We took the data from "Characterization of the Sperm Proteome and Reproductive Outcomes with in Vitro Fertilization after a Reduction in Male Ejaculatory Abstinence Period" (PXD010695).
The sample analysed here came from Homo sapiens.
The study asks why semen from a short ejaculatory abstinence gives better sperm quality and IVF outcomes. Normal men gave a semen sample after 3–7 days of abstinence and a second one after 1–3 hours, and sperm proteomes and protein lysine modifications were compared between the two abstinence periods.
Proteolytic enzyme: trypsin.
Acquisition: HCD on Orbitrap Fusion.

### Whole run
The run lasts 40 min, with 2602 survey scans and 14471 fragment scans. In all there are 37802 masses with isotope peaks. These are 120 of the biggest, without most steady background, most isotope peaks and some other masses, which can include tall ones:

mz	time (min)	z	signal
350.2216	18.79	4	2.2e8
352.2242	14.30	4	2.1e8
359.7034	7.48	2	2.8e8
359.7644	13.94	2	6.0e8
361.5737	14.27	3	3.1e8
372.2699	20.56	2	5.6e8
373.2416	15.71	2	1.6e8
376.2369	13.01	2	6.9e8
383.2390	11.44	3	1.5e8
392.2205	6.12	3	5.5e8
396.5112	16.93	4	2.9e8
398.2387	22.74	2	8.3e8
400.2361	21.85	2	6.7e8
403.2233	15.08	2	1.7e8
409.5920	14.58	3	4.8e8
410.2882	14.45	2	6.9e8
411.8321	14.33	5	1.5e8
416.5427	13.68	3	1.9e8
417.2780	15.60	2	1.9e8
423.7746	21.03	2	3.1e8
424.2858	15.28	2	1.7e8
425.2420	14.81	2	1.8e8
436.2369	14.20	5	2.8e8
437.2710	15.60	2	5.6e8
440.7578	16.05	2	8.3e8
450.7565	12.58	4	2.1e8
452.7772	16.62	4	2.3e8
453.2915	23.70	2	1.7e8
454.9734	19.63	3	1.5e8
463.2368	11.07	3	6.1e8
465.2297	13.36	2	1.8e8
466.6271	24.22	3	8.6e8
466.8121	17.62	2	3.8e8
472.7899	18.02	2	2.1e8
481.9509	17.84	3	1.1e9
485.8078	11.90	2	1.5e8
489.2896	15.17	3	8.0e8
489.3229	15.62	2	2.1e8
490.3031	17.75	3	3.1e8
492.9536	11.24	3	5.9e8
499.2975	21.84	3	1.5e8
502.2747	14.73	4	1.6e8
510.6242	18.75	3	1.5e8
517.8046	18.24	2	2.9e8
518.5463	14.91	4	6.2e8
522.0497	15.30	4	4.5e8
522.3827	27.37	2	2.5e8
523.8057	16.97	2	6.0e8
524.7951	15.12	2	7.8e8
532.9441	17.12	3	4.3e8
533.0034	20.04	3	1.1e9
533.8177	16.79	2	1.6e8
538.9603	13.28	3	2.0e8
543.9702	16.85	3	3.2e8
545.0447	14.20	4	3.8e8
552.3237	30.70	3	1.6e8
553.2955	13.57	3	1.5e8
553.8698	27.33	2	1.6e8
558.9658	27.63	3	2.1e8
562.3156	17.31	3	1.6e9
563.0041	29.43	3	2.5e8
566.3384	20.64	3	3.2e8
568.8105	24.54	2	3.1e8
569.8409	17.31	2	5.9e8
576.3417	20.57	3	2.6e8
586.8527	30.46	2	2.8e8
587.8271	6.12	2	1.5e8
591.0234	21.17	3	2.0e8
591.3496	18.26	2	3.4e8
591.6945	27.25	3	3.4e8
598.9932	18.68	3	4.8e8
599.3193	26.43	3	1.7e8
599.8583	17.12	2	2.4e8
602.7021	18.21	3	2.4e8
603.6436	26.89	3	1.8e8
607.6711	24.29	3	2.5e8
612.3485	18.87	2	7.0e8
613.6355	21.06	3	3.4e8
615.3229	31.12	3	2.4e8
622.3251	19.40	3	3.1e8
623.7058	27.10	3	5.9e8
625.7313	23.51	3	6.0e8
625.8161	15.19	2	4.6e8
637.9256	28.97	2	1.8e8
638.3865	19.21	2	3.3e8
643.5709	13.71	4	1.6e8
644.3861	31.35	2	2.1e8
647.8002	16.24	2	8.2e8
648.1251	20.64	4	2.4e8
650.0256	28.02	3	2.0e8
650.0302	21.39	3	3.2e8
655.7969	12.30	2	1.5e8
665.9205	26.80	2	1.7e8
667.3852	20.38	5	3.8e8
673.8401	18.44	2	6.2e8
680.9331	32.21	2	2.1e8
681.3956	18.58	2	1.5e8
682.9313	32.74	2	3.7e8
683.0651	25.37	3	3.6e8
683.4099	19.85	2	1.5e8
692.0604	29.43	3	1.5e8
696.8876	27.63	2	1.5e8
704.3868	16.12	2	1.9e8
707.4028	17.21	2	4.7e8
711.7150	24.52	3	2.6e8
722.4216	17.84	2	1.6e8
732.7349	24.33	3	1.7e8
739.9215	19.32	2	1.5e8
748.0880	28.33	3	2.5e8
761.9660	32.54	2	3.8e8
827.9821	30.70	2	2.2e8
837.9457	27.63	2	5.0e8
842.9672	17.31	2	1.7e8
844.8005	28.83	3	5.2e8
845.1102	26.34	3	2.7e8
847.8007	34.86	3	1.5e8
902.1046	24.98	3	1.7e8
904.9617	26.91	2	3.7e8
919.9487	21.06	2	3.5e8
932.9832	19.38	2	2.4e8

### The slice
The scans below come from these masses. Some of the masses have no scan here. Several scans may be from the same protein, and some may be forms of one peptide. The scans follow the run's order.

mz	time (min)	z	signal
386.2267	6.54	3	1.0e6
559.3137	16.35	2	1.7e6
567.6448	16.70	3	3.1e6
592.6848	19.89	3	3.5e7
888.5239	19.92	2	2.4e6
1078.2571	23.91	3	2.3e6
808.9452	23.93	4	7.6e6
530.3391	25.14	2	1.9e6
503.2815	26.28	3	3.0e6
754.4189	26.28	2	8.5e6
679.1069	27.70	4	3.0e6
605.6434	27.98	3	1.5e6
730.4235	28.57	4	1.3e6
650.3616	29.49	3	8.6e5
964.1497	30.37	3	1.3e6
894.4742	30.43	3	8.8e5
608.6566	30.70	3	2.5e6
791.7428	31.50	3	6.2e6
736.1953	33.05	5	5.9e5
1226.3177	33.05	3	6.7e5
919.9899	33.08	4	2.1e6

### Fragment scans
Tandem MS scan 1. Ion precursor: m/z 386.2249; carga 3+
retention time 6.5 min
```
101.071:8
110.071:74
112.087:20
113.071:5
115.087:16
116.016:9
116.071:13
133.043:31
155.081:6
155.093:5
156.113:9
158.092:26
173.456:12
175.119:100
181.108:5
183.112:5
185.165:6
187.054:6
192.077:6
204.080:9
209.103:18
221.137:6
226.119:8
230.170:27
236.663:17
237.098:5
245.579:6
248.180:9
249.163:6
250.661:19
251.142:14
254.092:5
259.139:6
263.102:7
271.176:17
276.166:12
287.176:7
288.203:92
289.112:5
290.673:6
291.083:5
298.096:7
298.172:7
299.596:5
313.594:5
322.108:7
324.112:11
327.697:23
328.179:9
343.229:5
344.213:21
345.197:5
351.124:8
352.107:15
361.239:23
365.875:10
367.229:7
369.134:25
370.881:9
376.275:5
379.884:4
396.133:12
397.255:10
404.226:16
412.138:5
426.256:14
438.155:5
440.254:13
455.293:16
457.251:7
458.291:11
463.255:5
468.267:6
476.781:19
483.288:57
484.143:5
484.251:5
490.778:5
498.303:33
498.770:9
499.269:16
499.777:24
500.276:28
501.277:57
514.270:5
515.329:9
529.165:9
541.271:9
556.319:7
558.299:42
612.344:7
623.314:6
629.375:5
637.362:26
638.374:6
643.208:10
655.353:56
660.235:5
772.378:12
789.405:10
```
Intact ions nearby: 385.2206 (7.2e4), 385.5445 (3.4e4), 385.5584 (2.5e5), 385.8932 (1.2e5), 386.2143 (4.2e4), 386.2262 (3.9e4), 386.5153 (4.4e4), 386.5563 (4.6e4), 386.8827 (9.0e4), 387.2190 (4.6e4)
Potential peptides: no peptide assigned

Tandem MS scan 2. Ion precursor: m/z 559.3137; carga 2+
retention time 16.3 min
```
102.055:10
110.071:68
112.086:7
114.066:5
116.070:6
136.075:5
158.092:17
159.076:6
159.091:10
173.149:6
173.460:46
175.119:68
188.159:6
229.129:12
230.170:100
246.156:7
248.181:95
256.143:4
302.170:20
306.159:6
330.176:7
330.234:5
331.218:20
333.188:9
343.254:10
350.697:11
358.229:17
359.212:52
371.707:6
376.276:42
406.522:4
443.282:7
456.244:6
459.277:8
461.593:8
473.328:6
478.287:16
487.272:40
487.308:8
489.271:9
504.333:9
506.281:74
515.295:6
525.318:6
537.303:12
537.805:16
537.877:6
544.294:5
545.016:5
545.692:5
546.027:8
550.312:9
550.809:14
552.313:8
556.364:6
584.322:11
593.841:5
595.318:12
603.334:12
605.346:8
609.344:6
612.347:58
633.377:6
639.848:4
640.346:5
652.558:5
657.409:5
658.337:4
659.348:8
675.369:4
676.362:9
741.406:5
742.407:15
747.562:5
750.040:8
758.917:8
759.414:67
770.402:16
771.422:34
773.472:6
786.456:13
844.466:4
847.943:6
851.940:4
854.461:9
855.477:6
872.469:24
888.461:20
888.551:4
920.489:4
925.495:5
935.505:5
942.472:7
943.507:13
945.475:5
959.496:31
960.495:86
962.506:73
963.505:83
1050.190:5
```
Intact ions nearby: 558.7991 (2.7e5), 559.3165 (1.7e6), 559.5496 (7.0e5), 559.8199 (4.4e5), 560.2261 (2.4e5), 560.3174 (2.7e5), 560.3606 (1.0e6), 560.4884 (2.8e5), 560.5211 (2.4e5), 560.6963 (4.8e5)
Potential peptides:
1. (tmt)-EFPPATAR	0.98
Peaks accounted for:
| m/z | ion |
|---|---|
| 230.170 | intact tag |
| 506.281 | b2 |
| 175.119 | y1 |
| 759.414 | y7 |
| 612.347 | y6 |
| 359.212 | b1 |
| 771.422 | b5 |
| 872.469 | b6 |
| 331.218 | a1 |
| 158.092 | y1-NH3 |
| 478.287 | a2 |
| 943.507 | b7 |
| 229.129 | y2-NH3 |
| 595.318 | y6-NH3 |
| 603.334 | b3 |
| 102.055 | immonium E |
| 550.312 | precursor-H2O++ |
| 854.461 | b6-H2O |
| 330.176 | y3-NH3 |
| 112.086 | immonium R-NH3 |
| 246.156 | y2 |
| 515.295 | y5 |
| 925.495 | b7-H2O |
| 741.406 | y7-H2O |
Apparently also in the isolation window: (tmt)-NVLTESAR, charge 2, m/z 559.82; its peaks: y3 333.188, b2 443.282, b3 556.364, b4 657.409, y6 676.362, b5 786.456

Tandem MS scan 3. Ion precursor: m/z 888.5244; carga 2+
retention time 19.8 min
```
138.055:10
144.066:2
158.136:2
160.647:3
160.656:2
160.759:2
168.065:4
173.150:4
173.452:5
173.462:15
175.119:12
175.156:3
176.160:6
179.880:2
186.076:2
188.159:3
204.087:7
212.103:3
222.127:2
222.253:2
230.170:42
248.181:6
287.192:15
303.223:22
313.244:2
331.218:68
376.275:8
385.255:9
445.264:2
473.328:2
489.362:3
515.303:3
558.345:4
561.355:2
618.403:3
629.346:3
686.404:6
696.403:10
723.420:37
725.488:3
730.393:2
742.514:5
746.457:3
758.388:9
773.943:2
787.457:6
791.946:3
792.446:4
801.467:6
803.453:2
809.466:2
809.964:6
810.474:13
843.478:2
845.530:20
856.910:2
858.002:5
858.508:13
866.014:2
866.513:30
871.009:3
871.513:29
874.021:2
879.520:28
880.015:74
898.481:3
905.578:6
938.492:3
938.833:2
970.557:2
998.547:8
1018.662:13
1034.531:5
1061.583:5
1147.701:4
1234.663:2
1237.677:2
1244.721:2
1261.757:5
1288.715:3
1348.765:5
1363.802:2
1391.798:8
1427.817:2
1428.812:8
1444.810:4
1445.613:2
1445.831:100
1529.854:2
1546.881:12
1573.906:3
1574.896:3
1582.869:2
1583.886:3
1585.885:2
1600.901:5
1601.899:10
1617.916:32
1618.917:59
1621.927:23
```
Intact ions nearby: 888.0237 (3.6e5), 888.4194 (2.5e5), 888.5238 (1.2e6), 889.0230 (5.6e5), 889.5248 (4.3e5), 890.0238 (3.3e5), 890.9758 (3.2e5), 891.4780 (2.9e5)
Potential peptides:
1. (tmt)-TPSNELYK(tmt)PLR	0.99
Peaks accounted for:
| m/z | ion |
|---|---|
| 1445.831 | y10 |
| 880.015 | precursor-NH3++ |
| 331.218 | b1 |
| 230.170 | intact tag |
| 723.420 | y10++ |
| 879.520 | precursor-H2O++ |
| 303.223 | a1 |
| 1018.662 | y6 |
| 175.119 | y1 |
| 696.403 | b8++ |
| 385.255 | y3 |
| 758.388 | b5 |
| 1428.812 | y10-NH3 |
| 1391.798 | b8 |
| 801.467 | b10++ |
| 905.578 | y5 |
| 1034.531 | b7 |
| 1261.757 | y8 |
| 742.514 | y4 |
| 1147.701 | y7 |
| 629.346 | b4 |
| 725.488 | y4-NH3 |
| 515.303 | b3 |
| 1244.721 | y8-NH3 |
| 1363.802 | a8 |
| 730.393 | a5 |
| 1427.817 | y10-H2O |

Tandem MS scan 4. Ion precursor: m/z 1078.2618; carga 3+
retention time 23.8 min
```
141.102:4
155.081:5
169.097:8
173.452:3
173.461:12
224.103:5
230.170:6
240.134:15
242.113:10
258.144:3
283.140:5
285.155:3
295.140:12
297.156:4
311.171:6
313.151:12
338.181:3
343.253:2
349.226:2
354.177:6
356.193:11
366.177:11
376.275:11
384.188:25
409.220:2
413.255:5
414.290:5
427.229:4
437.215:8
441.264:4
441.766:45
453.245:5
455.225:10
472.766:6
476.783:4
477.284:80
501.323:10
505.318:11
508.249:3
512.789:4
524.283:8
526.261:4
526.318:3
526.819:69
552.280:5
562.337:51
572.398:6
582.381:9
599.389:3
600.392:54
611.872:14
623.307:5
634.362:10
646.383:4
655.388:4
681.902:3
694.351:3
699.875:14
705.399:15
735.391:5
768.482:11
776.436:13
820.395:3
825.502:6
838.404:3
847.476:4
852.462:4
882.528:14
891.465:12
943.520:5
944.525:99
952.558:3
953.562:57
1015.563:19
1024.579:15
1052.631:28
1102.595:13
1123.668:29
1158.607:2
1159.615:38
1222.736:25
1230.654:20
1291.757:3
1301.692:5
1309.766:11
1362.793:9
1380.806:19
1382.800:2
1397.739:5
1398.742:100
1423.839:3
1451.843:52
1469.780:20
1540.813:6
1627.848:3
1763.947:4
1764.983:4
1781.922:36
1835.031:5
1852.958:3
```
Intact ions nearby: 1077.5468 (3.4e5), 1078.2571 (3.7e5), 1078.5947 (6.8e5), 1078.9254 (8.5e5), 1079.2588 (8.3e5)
Potential peptides:
1. (tmt)-LASVPAGGAVAVSAAPGSAAPAAGSAPAAAEEK(tmt)	0.99
Peaks accounted for:
| m/z | ion |
|---|---|
| 1398.742 | y13 |
| 944.525 | y7 |
| 953.562 | b9 |
| 600.392 | b4 |
| 1451.843 | b15 |
| 1159.615 | y10 |
| 1781.922 | y18 |
| 1123.668 | b11 |
| 1052.631 | b10 |
| 384.188 | int. PGSAA |
| 1222.736 | b12 |
| 1230.654 | y11 |
| 1469.780 | y14 |
| 1380.806 | b14 |
| 1015.563 | y8 |
| 240.134 | int. AAP |
| 705.399 | y4 |
| 882.528 | b8 |
| 699.875 | y13++ |
| 1102.595 | y9 |
| 776.436 | y5 |
| 891.465 | y18++ |
| 313.151 | int. APGS |
| 1309.766 | b13 |
| 768.482 | b6 |
| 505.318 | y2 |
| 376.275 | y1 |
| 634.362 | y3 |
| 501.323 | b3 |
| 455.225 | int. PAAGSA |
| 242.113 | int. PGS |
| 1362.793 | b14-H2O |
| 582.381 | b4-H2O |
| 169.097 | int. PA |
| 572.398 | a4 |
| 230.170 | intact tag |
| 472.766 | y7++ |
| 311.171 | int. AAPA |
| 354.177 | int. PAGGA |
| 1540.813 | y15 |
| 825.502 | b7 |
| 224.103 | int. PGS-H2O |
| 283.140 | int. PAGG |
| 453.245 | int. PAGGAV |
| 1301.692 | y12 |
| 1835.031 | b20 |
| 155.081 | int. PG |
| 735.391 | y14++ |
| 414.290 | b2 |
| 297.156 | int. AAPG |
| 847.476 | y6 |
| 141.102 | int. PA-CO |
| 1291.757 | b13-H2O |
| 1627.848 | y16 |
| 285.155 | int. GGAV |
| 1423.839 | a15 |
| 258.144 | int. ASV |
| 1852.958 | y19 |
| 343.253 | b1 |

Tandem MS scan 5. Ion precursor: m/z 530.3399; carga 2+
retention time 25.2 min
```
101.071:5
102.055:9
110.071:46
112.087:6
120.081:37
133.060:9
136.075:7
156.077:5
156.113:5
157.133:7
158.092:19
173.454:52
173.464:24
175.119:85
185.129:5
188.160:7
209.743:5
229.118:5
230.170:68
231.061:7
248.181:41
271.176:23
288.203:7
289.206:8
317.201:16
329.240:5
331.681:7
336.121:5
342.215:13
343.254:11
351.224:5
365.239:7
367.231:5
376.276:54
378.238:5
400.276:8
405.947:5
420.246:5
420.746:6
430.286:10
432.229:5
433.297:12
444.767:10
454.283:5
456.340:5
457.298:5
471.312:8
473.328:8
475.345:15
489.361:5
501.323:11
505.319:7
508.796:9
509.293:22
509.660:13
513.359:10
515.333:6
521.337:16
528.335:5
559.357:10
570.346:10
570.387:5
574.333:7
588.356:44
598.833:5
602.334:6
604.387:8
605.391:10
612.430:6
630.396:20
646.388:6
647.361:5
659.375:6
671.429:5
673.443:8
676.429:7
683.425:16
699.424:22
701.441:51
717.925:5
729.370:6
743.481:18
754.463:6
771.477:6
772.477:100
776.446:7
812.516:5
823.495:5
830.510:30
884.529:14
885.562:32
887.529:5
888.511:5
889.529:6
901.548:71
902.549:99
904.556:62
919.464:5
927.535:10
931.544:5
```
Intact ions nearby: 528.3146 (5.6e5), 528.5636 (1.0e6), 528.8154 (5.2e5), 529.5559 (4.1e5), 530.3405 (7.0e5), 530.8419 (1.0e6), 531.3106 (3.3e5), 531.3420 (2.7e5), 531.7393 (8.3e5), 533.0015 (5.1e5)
Potential peptides:
1. (tmt)-SLASLALR	0.99
Peaks accounted for:
| m/z | ion |
|---|---|
| 772.477 | b6 |
| 175.119 | y1 |
| 230.170 | intact tag |
| 701.441 | b5 |
| 588.356 | b4 |
| 885.562 | b7 |
| 271.176 | y2-NH3 |
| 630.396 | y6 |
| 158.092 | y1-NH3 |
| 743.481 | y7 |
| 521.337 | precursor-H2O++ |
| 683.425 | b5-H2O |
| 317.201 | b1 |
| 342.215 | y3-NH3 |
| 501.323 | b3 |
| 430.286 | b2 |
| 559.357 | y5 |
| 570.346 | b4-H2O |
| 473.328 | a3 |
| 289.206 | a1 |
| 673.443 | a5 |
| 288.203 | y2 |
| 112.087 | immonium R-NH3 |
| 754.463 | b6-H2O |

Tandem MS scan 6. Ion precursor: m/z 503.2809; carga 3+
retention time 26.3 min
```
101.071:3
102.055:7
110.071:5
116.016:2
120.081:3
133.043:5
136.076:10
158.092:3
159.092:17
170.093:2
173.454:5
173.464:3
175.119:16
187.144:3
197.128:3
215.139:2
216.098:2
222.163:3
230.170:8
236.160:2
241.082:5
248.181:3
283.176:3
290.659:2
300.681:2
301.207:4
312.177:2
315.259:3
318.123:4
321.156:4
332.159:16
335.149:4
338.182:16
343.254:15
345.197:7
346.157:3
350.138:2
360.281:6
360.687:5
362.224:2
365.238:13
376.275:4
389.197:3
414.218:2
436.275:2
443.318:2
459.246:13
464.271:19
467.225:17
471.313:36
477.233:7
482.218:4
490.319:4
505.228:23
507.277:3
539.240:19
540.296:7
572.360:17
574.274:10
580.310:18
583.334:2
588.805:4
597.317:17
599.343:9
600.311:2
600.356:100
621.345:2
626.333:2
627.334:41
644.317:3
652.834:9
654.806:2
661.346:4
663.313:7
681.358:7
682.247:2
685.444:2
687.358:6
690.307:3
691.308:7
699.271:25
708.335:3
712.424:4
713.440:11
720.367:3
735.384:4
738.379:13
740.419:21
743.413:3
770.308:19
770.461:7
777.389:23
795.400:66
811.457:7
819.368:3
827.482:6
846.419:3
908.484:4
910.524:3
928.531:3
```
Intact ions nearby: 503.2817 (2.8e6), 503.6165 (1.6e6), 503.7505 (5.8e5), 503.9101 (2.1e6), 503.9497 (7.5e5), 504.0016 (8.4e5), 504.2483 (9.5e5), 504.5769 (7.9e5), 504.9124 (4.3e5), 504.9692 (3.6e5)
Potential peptides:
1. (tmt)-LQELGGTLEYR	0.99
Peaks accounted for:
| m/z | ion |
|---|---|
| 600.356 | b3 |
| 795.400 | y7 |
| 471.313 | b2 |
| 777.389 | y7-H2O |
| 580.310 | y4 |
| 572.360 | a3 |
| 467.225 | y3 |
| 338.182 | y2 |
| 175.119 | y1 |
| 343.254 | b1 |
| 738.379 | y6 |
| 713.440 | b4 |
| 136.076 | immonium Y |
| 230.170 | intact tag |
| 102.055 | immonium E |
| 681.358 | y5 |
| 770.461 | b5 |
| 827.482 | b6 |
| 360.687 | y6-H2O++ |
| 908.484 | y8 |
| 321.156 | y2-NH3 |
| 315.259 | a1 |
| 910.524 | b7-H2O |
| 389.197 | y7-H2O++ |
| 158.092 | y1-NH3 |
| 720.367 | y6-H2O |
| 187.144 | int. TL-CO |
| 101.071 | immonium Q |
| 928.531 | b7 |
| 197.128 | int. TL-H2O |
| 215.139 | int. TL |
| 443.318 | a2 |
| 583.334 | b3-NH3 |
| 685.444 | a4 |
| 216.098 | int. GGT |
| 290.659 | y4++ |

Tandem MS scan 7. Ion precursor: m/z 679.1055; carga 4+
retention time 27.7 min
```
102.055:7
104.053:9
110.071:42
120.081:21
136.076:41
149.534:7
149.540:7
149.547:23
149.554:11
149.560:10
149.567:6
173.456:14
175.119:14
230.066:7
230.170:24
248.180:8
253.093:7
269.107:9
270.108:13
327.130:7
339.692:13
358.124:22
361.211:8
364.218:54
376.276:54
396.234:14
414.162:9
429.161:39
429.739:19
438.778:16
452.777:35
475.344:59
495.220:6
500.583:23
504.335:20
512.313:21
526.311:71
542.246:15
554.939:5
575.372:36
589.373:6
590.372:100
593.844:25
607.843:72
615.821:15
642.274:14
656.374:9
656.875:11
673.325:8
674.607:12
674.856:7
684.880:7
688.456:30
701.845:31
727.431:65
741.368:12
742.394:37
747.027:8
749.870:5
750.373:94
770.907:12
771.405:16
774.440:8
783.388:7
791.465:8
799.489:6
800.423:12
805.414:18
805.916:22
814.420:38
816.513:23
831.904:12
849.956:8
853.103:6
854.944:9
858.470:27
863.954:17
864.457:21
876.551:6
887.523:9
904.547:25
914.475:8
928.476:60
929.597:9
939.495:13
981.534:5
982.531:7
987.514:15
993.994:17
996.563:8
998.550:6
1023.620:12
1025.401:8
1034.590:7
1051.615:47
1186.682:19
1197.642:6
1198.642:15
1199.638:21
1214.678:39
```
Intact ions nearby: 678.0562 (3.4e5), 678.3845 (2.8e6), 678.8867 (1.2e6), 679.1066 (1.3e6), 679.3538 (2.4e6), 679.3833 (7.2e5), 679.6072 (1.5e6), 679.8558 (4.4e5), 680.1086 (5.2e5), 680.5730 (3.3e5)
Potential peptides:
1. (tmt)-RYELLFYPGDGSVEMHDVK(tmt)	0.99
Peaks accounted for:
| m/z | ion |
|---|---|
| 590.372 | y3 |
| 750.373 | y12++ |
| 607.843 | b7++ |
| 526.311 | b6++ |
| 727.431 | y4 |
| 928.476 | b14++ |
| 475.344 | y2 |
| 376.276 | y1 |
| 364.218 | y4++ |
| 1051.615 | b6 |
| 110.071 | immonium H |
| 136.076 | immonium Y |
| 1214.678 | b7 |
| 814.420 | b12++ |
| 742.394 | b10++ |
| 452.777 | b5++ |
| 701.845 | y11++ |
| 858.470 | y5 |
| 904.547 | b5 |
| 230.170 | intact tag |
| 500.583 | y12+++ |
| 805.916 | b12-H2O++ isotope |
| 864.457 | b13++ isotope |
| 120.081 | immonium F |
| 429.739 | y5++ |
| 1186.682 | a7 |
| 805.414 | b12-H2O++ |
| 993.994 | b15++ |
| 863.954 | b13++ |
| 771.405 | b11++ isotope |
| 987.514 | y6 |
| 615.821 | y9++ |
| 396.234 | b4++ |
| 270.108 | int. PGD |
| 339.692 | b3++ |
| 770.907 | b11++ |
| 1023.620 | a6 |
| 831.904 | y13++ |
| 741.368 | y12-H2O++ |
| 674.607 | precursor-H2O++++ |
| 656.875 | b8++ isotope |
| 887.523 | b5-NH3 |
| 269.107 | int. MH |
| 656.374 | b8++ |
| 414.162 | int. PGDGS |
| 854.944 | b13-H2O++ |
| 104.053 | immonium M |
| 791.465 | b4 |
| 774.440 | b4-NH3 |
| 747.027 | b17+++ |
| 327.130 | int. PGDG |
| 674.856 | precursor-NH3++++ |
| 102.055 | immonium E |
| 253.093 | int. HD |
| 1034.590 | b6-NH3 |
| 684.880 | b9++ |
| 1197.642 | b7-NH3 |
| 876.551 | a5 |
| 554.939 | y13+++ |

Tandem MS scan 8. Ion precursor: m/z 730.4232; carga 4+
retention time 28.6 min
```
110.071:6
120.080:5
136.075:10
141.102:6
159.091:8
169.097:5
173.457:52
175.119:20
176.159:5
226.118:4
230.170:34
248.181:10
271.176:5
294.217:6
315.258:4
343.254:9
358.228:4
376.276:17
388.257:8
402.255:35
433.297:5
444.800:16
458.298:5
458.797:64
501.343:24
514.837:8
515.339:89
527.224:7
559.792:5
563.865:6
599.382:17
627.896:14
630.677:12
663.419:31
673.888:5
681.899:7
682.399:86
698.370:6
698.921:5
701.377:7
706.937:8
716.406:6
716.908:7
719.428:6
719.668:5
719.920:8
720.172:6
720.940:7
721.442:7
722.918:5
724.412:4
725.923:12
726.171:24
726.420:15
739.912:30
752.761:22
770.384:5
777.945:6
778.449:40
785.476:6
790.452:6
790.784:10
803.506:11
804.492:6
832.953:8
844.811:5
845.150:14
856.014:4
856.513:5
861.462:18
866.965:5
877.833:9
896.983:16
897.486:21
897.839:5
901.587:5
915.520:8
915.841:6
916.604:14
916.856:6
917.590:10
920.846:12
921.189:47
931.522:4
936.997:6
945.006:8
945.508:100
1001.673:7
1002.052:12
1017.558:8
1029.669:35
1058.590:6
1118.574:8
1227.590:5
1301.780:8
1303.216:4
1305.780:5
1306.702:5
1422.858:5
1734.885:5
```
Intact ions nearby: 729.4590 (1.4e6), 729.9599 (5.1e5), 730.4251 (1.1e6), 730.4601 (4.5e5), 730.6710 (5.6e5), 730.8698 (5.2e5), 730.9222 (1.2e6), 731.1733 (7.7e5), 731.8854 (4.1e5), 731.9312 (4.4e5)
Potential peptides:
1. (tmt)-K(tmt)SELLPAGWN(deam)NNK(tmt)DLYVLR	0.85
2. (tmt)-K(tmt)SELLPAGWNN(deam)NK(tmt)DLYVLR	0.10
Peaks accounted for (top candidate):
| m/z | ion |
|---|---|
| 945.508 | y14++ |
| 515.339 | b5++ |
| 682.399 | y9++ |
| 458.797 | b4++ |
| 778.449 | y6 |
| 402.255 | b3++ |
| 1029.669 | b5 |
| 230.170 | intact tag |
| 663.419 | y5 |
| 739.912 | y10++ |
| 726.171 | precursor-NH3++++ |
| 752.761 | b14+++ |
| 897.486 | y13++ isotope |
| 175.119 | y1 |
| 861.462 | y12++ |
| 599.382 | b7++ |
| 896.983 | y13++ |
| 726.420 | precursor-NH3++++ isotope |
| 627.896 | b8++ |
| 845.150 | b16+++ isotope |
| 725.923 | precursor-H2O++++ |
| 630.677 | y14+++ |
| 1002.052 | y15++ |
| 803.506 | b3 |
| 790.784 | b15+++ isotope |
| 136.075 | immonium Y |
| 877.833 | b17+++ |
| 915.520 | b18+++ |
| 832.953 | y11++ |
| 159.091 | immonium W |
| 527.224 | int. PAGWN(deam) |
| 701.377 | int. N(deam)NNK(tmt) |
| 721.442 | b9++ isotope |
| 720.940 | b9++ |
| 1001.673 | a5 |
| 936.997 | y14-NH3++ |
| 790.452 | b15+++ |
| 1058.590 | y16++ |
| 294.217 | b1++ |
| 563.865 | b6++ |
| 141.102 | int. PA-CO |
| 844.811 | b16+++ |
| 673.888 | y9-NH3++ |
| 1422.858 | b9-H2O |
| 169.097 | int. PA |
| 271.176 | y2-NH3 |
| 226.118 | int. PAG |

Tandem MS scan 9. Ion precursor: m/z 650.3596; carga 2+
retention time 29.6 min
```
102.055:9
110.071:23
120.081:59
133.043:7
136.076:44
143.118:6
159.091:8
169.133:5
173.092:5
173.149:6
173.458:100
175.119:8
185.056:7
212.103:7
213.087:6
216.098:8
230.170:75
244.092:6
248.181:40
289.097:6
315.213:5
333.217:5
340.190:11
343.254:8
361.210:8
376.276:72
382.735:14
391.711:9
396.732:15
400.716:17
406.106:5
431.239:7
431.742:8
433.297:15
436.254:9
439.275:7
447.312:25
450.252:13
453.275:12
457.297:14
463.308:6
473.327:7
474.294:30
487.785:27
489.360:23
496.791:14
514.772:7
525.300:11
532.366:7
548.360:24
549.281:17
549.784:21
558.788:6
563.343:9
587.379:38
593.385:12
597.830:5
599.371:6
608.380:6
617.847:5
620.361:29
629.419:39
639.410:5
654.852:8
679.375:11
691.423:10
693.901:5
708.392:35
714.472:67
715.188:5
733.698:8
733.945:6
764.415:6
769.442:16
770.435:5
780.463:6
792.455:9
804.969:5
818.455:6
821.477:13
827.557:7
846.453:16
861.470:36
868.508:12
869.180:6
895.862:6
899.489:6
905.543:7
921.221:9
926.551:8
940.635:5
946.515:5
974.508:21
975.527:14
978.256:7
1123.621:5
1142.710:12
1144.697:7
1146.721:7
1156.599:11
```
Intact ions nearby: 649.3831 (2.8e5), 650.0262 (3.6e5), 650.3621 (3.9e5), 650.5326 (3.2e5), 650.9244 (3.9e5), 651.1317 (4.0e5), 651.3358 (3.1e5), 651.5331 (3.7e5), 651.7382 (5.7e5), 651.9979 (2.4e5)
Potential peptides: no reliable match

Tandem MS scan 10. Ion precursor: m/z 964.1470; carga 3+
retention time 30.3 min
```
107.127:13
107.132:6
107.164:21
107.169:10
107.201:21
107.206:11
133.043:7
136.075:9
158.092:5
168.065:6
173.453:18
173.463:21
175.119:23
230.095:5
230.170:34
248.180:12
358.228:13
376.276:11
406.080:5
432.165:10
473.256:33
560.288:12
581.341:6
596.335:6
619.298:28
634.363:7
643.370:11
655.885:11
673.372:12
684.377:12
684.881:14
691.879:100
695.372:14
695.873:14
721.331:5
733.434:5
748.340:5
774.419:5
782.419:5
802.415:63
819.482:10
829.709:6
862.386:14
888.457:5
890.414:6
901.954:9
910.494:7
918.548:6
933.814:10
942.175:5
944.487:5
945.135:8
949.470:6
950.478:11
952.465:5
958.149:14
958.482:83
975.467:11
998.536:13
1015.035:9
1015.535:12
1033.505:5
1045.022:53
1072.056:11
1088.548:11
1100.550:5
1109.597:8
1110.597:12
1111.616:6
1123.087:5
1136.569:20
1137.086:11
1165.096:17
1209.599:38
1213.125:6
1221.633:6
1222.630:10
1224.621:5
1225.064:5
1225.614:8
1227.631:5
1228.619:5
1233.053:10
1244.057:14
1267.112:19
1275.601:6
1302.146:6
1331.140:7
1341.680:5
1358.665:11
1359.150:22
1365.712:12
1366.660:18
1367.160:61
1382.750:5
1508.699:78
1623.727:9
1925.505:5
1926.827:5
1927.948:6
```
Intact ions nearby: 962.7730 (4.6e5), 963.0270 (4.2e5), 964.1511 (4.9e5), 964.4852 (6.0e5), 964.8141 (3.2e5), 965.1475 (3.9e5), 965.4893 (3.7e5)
Potential peptides:
1. (tmt)-QDSLEPVLRDPC(cam)YLINEGIC(cam)NR	0.99
Peaks accounted for:
| m/z | ion |
|---|---|
| 691.879 | b10++ |
| 1508.699 | y12 |
| 802.415 | b5 |
| 1045.022 | y17++ |
| 1209.599 | y20++ |
| 230.170 | intact tag |
| 473.256 | b2 |
| 619.298 | y5 |
| 175.119 | y1 |
| 1136.569 | b17++ |
| 1267.112 | y21++ |
| 1165.096 | b18++ |
| 862.386 | y7 |
| 958.149 | precursor-H2O+++ |
| 358.228 | b1 |
| 998.536 | b7 |
| 1015.535 | b15++ isotope |
| 1365.712 | b10-NH3 |
| 673.372 | b4 |
| 560.288 | b3 |
| 1088.548 | y9 |
| 975.467 | y8 |
| 1072.056 | b16++ |
| 1358.665 | b21++ |
| 432.165 | y3-NH3 |
| 901.954 | b13++ |
| 136.075 | immonium Y |
| 1623.727 | y13 |
| 1015.035 | b15++ |
| 634.363 | b9++ |
| 133.043 | immonium C(cam) |
| 1221.633 | b19++ |
| 581.341 | int. PVLRD |
| 1213.125 | b19-NH3++ |
| 890.414 | y14++ |
| 1111.616 | b8 |
| 158.092 | y1-NH3 |
| 1382.750 | b10 |
| 774.419 | a5 |
| 748.340 | y6 |

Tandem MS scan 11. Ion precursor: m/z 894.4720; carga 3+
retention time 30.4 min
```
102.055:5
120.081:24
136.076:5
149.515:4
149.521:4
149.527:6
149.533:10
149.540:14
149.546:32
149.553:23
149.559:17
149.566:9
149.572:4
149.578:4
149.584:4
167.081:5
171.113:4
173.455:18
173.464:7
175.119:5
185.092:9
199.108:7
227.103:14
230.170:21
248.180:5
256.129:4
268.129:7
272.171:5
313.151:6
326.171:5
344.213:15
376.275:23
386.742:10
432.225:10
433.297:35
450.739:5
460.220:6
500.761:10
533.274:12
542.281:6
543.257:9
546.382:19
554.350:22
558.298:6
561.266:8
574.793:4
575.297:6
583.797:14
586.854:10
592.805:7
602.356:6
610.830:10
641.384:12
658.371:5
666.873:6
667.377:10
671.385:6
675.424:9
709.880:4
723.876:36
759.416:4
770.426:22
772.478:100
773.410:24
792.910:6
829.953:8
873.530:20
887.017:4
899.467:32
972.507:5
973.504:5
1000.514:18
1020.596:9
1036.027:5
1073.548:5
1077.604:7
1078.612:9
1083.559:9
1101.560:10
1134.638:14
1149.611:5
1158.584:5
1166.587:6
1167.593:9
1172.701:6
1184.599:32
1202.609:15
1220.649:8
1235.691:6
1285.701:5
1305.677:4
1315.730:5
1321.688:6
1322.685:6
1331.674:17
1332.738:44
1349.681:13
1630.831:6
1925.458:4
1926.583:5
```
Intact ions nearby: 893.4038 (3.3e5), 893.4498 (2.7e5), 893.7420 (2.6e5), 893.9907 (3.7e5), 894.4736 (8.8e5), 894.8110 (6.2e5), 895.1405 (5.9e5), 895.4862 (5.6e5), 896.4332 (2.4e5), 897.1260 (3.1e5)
Potential peptides:
1. (tmt)-NPISEETTTFPTGGFTPEIGK(tmt)	0.99
Peaks accounted for:
| m/z | ion |
|---|---|
| 772.478 | y5 |
| 1332.738 | y11 |
| 433.297 | y2 |
| 1184.599 | b9-H2O |
| 899.467 | b6 |
| 120.081 | immonium F |
| 376.275 | y1 |
| 770.426 | b5 |
| 554.350 | b3 |
| 230.170 | intact tag |
| 873.530 | y6 |
| 546.382 | y3 |
| 1000.514 | b7 |
| 1331.674 | b10-H2O |
| 1202.609 | b9 |
| 344.213 | b1 |
| 1134.638 | y9 |
| 227.103 | int. PE |
| 1349.681 | b10 |
| 641.384 | b4 |
| 1101.560 | b8 |
| 386.742 | y5++ |
| 1083.559 | b8-H2O |
| 1020.596 | y7 |
| 675.424 | y4 |
| 561.266 | int. PTGGFT |
| 199.108 | int. PT |
| 1322.685 | a10 isotope |
| 460.220 | int. PTGGF |
| 666.873 | y11++ |
| 1235.691 | y10 |
| 313.151 | int. PTGG |
| 1321.688 | a10 |
| 102.055 | immonium E |
| 256.129 | int. PTG |
| 171.113 | int. IG |

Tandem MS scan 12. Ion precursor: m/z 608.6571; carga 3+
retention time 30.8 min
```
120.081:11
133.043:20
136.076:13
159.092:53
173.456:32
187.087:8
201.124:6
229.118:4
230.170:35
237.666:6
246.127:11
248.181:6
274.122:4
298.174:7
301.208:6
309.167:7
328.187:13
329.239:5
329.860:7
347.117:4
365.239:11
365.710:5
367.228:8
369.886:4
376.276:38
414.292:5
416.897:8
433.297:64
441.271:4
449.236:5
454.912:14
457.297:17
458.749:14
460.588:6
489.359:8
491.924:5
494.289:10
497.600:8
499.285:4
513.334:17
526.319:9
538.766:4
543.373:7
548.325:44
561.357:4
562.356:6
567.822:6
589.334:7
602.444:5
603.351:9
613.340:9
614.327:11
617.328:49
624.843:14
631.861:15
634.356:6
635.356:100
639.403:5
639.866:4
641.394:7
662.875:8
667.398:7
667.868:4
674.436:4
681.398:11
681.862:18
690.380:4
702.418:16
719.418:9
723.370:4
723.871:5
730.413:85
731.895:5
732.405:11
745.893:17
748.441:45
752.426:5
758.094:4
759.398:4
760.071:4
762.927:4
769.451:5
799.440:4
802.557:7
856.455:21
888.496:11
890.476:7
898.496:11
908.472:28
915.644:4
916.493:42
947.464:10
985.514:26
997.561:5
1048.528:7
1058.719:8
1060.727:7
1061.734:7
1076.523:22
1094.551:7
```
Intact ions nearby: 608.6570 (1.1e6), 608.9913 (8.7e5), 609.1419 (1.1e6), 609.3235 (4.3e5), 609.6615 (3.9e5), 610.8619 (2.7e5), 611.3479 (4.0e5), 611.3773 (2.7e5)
Potential peptides:
1. (tmt)-VQC(cam)LWC(cam)LSDGK(tmt)	0.99
Peaks accounted for:
| m/z | ion |
|---|---|
| 635.356 | y4 |
| 730.413 | b4 |
| 433.297 | y2 |
| 159.092 | immonium W |
| 617.328 | b3 |
| 748.441 | y5 |
| 548.325 | y3 |
| 916.493 | b5 |
| 376.276 | y1 |
| 230.170 | intact tag |
| 908.472 | y6 |
| 1076.523 | b6 |
| 133.043 | immonium C(cam) |
| 457.297 | b2 |
| 702.418 | a4 |
| 246.127 | int. C(cam)L-CO |
| 888.496 | a5 |
| 1094.551 | y7 |
| 589.334 | a3 |
| 1048.528 | a6 |
| 201.124 | int. LS |
| 329.239 | b1 |
| 347.117 | int. WC(cam) |
| 274.122 | int. C(cam)L |

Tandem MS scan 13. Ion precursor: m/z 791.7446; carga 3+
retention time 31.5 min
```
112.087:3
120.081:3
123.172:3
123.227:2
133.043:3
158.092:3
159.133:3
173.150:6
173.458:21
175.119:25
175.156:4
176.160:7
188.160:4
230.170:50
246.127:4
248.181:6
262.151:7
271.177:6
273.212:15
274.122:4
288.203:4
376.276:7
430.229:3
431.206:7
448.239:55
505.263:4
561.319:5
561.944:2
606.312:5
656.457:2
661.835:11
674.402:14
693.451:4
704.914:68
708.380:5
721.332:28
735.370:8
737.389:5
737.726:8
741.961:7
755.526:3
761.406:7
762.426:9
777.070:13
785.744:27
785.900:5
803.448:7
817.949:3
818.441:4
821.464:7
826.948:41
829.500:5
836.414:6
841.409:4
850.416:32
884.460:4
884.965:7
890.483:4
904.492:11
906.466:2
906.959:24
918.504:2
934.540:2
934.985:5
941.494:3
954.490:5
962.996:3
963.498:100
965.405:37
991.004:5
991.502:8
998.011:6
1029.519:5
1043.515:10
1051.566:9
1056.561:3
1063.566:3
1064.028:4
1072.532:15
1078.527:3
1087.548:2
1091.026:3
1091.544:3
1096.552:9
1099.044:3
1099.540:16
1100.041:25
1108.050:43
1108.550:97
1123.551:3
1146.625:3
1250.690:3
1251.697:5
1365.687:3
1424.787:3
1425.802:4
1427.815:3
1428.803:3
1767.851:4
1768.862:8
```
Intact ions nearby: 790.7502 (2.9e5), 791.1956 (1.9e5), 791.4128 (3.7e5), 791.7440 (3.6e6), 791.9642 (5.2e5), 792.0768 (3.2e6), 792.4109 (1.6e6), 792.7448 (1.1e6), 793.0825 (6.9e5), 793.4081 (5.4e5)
Potential peptides:
1. (tmt)-W(diox)GTDEDK(tmt)FTEILC(cam)LR	0.90
Peaks accounted for:
| m/z | ion |
|---|---|
| 963.498 | b12++ |
| 704.914 | y9++ |
| 448.239 | b1 |
| 230.170 | intact tag |
| 826.948 | y11++ |
| 965.405 | b6 |
| 850.416 | b10++ |
| 721.332 | b4 |
| 785.744 | precursor-H2O+++ |
| 175.119 | y1 |
| 906.959 | b11++ |
| 674.402 | y5 |
| 904.492 | y7 |
| 661.835 | b7++ |
| 1043.515 | b13++ |
| 762.426 | y10++ |
| 1051.566 | y8 |
| 735.370 | b8++ |
| 431.206 | y3-NH3 |
| 884.965 | y12++ isotope |
| 803.448 | y6 |
| 271.177 | y2-NH3 |
| 785.900 | b9++ |
| 561.319 | y4 |
| 954.490 | b12-H2O++ |
| 934.985 | y13++ |
| 606.312 | b3 |
| 288.203 | y2 |
| 841.409 | b10-H2O++ |
| 274.122 | int. LC(cam) |
| 884.460 | y12++ |
| 246.127 | int. LC(cam)-CO |
| 818.441 | y11-NH3++ |
| 505.263 | b2 |
| 158.092 | y1-NH3 |
| 120.081 | immonium F |
| 133.043 | immonium C(cam) |
| 1091.544 | b14-NH3++ |
| 817.949 | y11-H2O++ |
| 112.087 | immonium R-NH3 |

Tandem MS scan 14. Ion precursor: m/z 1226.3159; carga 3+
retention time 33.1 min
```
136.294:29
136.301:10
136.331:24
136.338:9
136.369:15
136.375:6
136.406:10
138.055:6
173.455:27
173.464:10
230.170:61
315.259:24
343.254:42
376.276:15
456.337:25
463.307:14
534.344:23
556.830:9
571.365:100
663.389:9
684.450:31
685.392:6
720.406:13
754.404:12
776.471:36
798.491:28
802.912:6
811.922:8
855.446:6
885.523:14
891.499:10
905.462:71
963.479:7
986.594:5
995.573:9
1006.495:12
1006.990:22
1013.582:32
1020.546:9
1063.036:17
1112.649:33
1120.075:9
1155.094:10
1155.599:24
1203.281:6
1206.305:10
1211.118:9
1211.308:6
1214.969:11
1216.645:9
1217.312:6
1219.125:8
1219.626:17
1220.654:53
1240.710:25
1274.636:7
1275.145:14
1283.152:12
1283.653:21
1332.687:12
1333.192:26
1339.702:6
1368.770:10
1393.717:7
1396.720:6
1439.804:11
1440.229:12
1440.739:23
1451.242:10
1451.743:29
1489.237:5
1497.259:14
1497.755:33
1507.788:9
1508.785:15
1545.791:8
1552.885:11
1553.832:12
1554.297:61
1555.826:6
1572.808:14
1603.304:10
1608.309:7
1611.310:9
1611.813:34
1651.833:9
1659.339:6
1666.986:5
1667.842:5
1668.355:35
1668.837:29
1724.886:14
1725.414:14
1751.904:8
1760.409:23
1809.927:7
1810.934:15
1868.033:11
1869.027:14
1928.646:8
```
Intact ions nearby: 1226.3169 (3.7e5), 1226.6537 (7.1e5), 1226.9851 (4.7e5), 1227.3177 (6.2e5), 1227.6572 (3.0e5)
Potential peptides:
1. (tmt)-ILDINSQVQQALLSDTSNPAYREDIEASK(tmt)	0.99
Peaks accounted for:
| m/z | ion |
|---|---|
| 571.365 | b3 |
| 905.462 | y14++ |
| 230.170 | intact tag |
| 1220.654 | precursor-NH3+++ |
| 343.254 | b1 |
| 776.471 | y5 |
| 1112.649 | b8 |
| 1497.755 | y25++ isotope |
| 1013.582 | b7 |
| 684.450 | b4 |
| 1451.743 | b24++ isotope |
| 798.491 | b5 |
| 1333.192 | y22++ isotope |
| 456.337 | b2 |
| 1240.710 | b9 |
| 315.259 | a1 |
| 1155.599 | y19++ isotope |
| 534.344 | y3 |
| 1440.739 | y24++ isotope |
| 1006.990 | y16++ isotope |
| 1283.653 | y21++ isotope |
| 1219.626 | y20++ isotope |
| 1063.036 | y17++ |
| 376.276 | y1 |
| 1508.785 | y11 isotope |
| 1869.027 | b15 isotope |
| 1497.259 | y25++ |
| 885.523 | b6 |
| 463.307 | y2 |
| 1275.145 | y21-NH3++ isotope |
| 754.404 | y11++ |
| 1006.495 | y16++ |
| 1332.687 | y22++ |
| 1283.152 | y21++ |
| 1440.229 | y24++ |
| 1439.804 | b11 |
| 1868.033 | b15 |
| 1552.885 | b12 |
| 891.499 | y6 |
| 1451.242 | b24++ |
| 1155.094 | y19++ |
| 1368.770 | b10 |
| 995.573 | b7-H2O |
| 1507.788 | y11 |
| 1611.310 | y27++ |
| 1020.546 | y7 |
| 663.389 | y4 |
| 1219.125 | y20++ |
| 1393.717 | b23++ |
| 1274.636 | y21-NH3++ |
| 1809.927 | y14 |
| 1659.339 | y28-NH3++ |
| 1339.702 | y9 |
| 1396.720 | y23++ |
| 802.912 | y12-NH3++ |
| 1667.842 | y28++ |

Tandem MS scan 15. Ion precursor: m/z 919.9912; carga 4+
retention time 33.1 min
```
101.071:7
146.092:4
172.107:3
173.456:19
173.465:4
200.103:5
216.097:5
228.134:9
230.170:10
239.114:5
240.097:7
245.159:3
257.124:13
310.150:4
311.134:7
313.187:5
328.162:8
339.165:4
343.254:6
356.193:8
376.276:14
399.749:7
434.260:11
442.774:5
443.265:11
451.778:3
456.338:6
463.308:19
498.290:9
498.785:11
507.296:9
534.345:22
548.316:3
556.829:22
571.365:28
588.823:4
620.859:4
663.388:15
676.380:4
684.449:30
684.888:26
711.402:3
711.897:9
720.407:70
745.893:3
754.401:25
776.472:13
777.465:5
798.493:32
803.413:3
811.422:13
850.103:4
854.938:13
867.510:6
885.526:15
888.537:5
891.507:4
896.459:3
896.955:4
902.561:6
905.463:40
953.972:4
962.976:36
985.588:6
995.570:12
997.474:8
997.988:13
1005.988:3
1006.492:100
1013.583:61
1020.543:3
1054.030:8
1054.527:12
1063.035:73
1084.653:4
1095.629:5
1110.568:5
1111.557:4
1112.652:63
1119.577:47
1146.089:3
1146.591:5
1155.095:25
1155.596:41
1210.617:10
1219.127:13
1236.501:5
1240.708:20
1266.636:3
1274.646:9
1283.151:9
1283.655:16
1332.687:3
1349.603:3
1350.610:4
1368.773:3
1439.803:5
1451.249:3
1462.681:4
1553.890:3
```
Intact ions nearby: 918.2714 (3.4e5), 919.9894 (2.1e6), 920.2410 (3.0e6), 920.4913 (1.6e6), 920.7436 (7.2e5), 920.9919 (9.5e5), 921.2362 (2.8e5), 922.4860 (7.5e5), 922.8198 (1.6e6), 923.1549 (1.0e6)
The same neutral mass as scan 14, at another charge and at about the same time. Recurring here: scan 14's y11++, y14++, y16++, y17++, y19++, y20++, y21++ and y22++.
Potential peptides:
1. (tmt)-ILDINSQVQQALLSDTSNPAYREDIEASK(tmt)	0.99
Peaks accounted for:
| m/z | ion |
|---|---|
| 1006.492 | y16++ |
| 1063.035 | y17++ |
| 1112.652 | b8 |
| 1013.583 | b7 |
| 1119.577 | y18++ |
| 1155.596 | y19++ isotope |
| 905.463 | y14++ |
| 962.976 | y15++ |
| 798.493 | b5 |
| 684.449 | b4 |
| 571.365 | b3 |
| 1155.095 | y19++ |
| 754.401 | y11++ |
| 534.345 | y3 |
| 1240.708 | b9 |
| 463.308 | y2 |
| 1283.655 | y21++ isotope |
| 663.388 | y4 |
| 885.526 | b6 |
| 376.276 | y1 |
| 257.124 | int. QQ |
| 854.938 | y13++ |
| 1219.127 | y20++ |
| 776.472 | y5 |
| 811.422 | y12++ |
| 997.988 | y16-NH3++ |
| 995.570 | b7-H2O |
| 1054.527 | y17-NH3++ |
| 230.170 | intact tag |
| 1210.617 | y20-NH3++ |
| 228.134 | int. IN |
| 1274.646 | y21-NH3++ |
| 1283.151 | y21++ |
| 328.162 | int. QQA |
| 1054.030 | y17-H2O++ |
| 356.193 | int. QVQ |
| 101.071 | immonium Q |
| 985.588 | a7 |
| 867.510 | b6-H2O |
| 343.254 | b1 |
| 456.338 | b2 |
| 216.097 | int. SQ |
| 1439.803 | b11 |
| 1110.568 | y18-H2O++ |
| 1146.591 | y19-NH3++ |
| 200.103 | int. QA |
| 313.187 | int. QAL |
| 1095.629 | b8-NH3 |
| 896.955 | y14-NH3++ |
| 891.507 | y6 |
| 1084.653 | a8 |
| 953.972 | y15-H2O++ |
| 588.823 | y8++ |
| 1451.249 | b24++ |
| 1146.089 | y19-H2O++ |
| 1368.773 | b10 |
| 1020.543 | y7 |
| 745.893 | y11-NH3++ |
| 896.459 | y14-H2O++ |
| 1332.687 | y22++ |
| 172.107 | int. QA-CO |

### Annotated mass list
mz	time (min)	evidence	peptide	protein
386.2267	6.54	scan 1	no label	-
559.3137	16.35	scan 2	(tmt)-EFPPATAR	PSMF1
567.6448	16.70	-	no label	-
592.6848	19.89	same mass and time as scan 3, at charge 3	(tmt)-TPSNELYK(tmt)PLR	PDCD6IP
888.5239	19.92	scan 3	(tmt)-TPSNELYK(tmt)PLR	PDCD6IP
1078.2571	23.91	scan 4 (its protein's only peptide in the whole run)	(tmt)-LASVPAGGAVAVSAAPGSAAPAAGSAPAAAEEK(tmt)	RPLP2 (rests on one peptide)
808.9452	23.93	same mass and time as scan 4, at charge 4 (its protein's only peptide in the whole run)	(tmt)-LASVPAGGAVAVSAAPGSAAPAAGSAPAAAEEK(tmt)	RPLP2 (rests on one peptide)
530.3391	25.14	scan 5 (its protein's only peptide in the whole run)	(tmt)-SLASLALR	MBLAC2 (rests on one peptide)
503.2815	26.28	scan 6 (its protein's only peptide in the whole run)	(tmt)-LQELGGTLEYR	THTPA (rests on one peptide)
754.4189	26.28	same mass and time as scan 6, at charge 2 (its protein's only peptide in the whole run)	(tmt)-LQELGGTLEYR	THTPA (rests on one peptide)
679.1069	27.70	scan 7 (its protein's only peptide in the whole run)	(tmt)-RYELLFYPGDGSVEMHDVK(tmt)	NME7 (rests on one peptide)
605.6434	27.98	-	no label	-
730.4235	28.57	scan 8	(tmt)-K(tmt)SELLPAGWN(deam)NNK(tmt)DLYVLR (site uncertain)	PSMF1
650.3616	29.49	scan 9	no label	-
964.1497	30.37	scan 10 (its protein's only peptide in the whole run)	(tmt)-QDSLEPVLRDPC(cam)YLINEGIC(cam)NR	TSC22D3 (rests on one peptide)
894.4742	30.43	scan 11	(tmt)-NPISEETTTFPTGGFTPEIGK(tmt)	SPESP1
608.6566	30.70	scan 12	(tmt)-VQC(cam)LWC(cam)LSDGK(tmt)	WDR26
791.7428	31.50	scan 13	(tmt)-W(diox)GTDEDK(tmt)FTEILC(cam)LR	ANXA3
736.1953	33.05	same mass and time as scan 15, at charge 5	(tmt)-ILDINSQVQQALLSDTSNPAYREDIEASK(tmt)	SPESP1
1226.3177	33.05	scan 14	(tmt)-ILDINSQVQQALLSDTSNPAYREDIEASK(tmt)	SPESP1
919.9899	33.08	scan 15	(tmt)-ILDINSQVQQALLSDTSNPAYREDIEASK(tmt)	SPESP1

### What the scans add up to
- Scans 2 and 8: 2 peptides of Proteasome inhibitor PI31 subunit (PSMF1, Q92530). These scans cover residues 50-68 and 157-164 of its 271 residues.
- Scans 11, 14 and 15: 2 peptides of Sperm equatorial segment protein 1 (SPESP1, Q6UW49). These scans cover residues 92-112 and 230-258 of its 350 residues.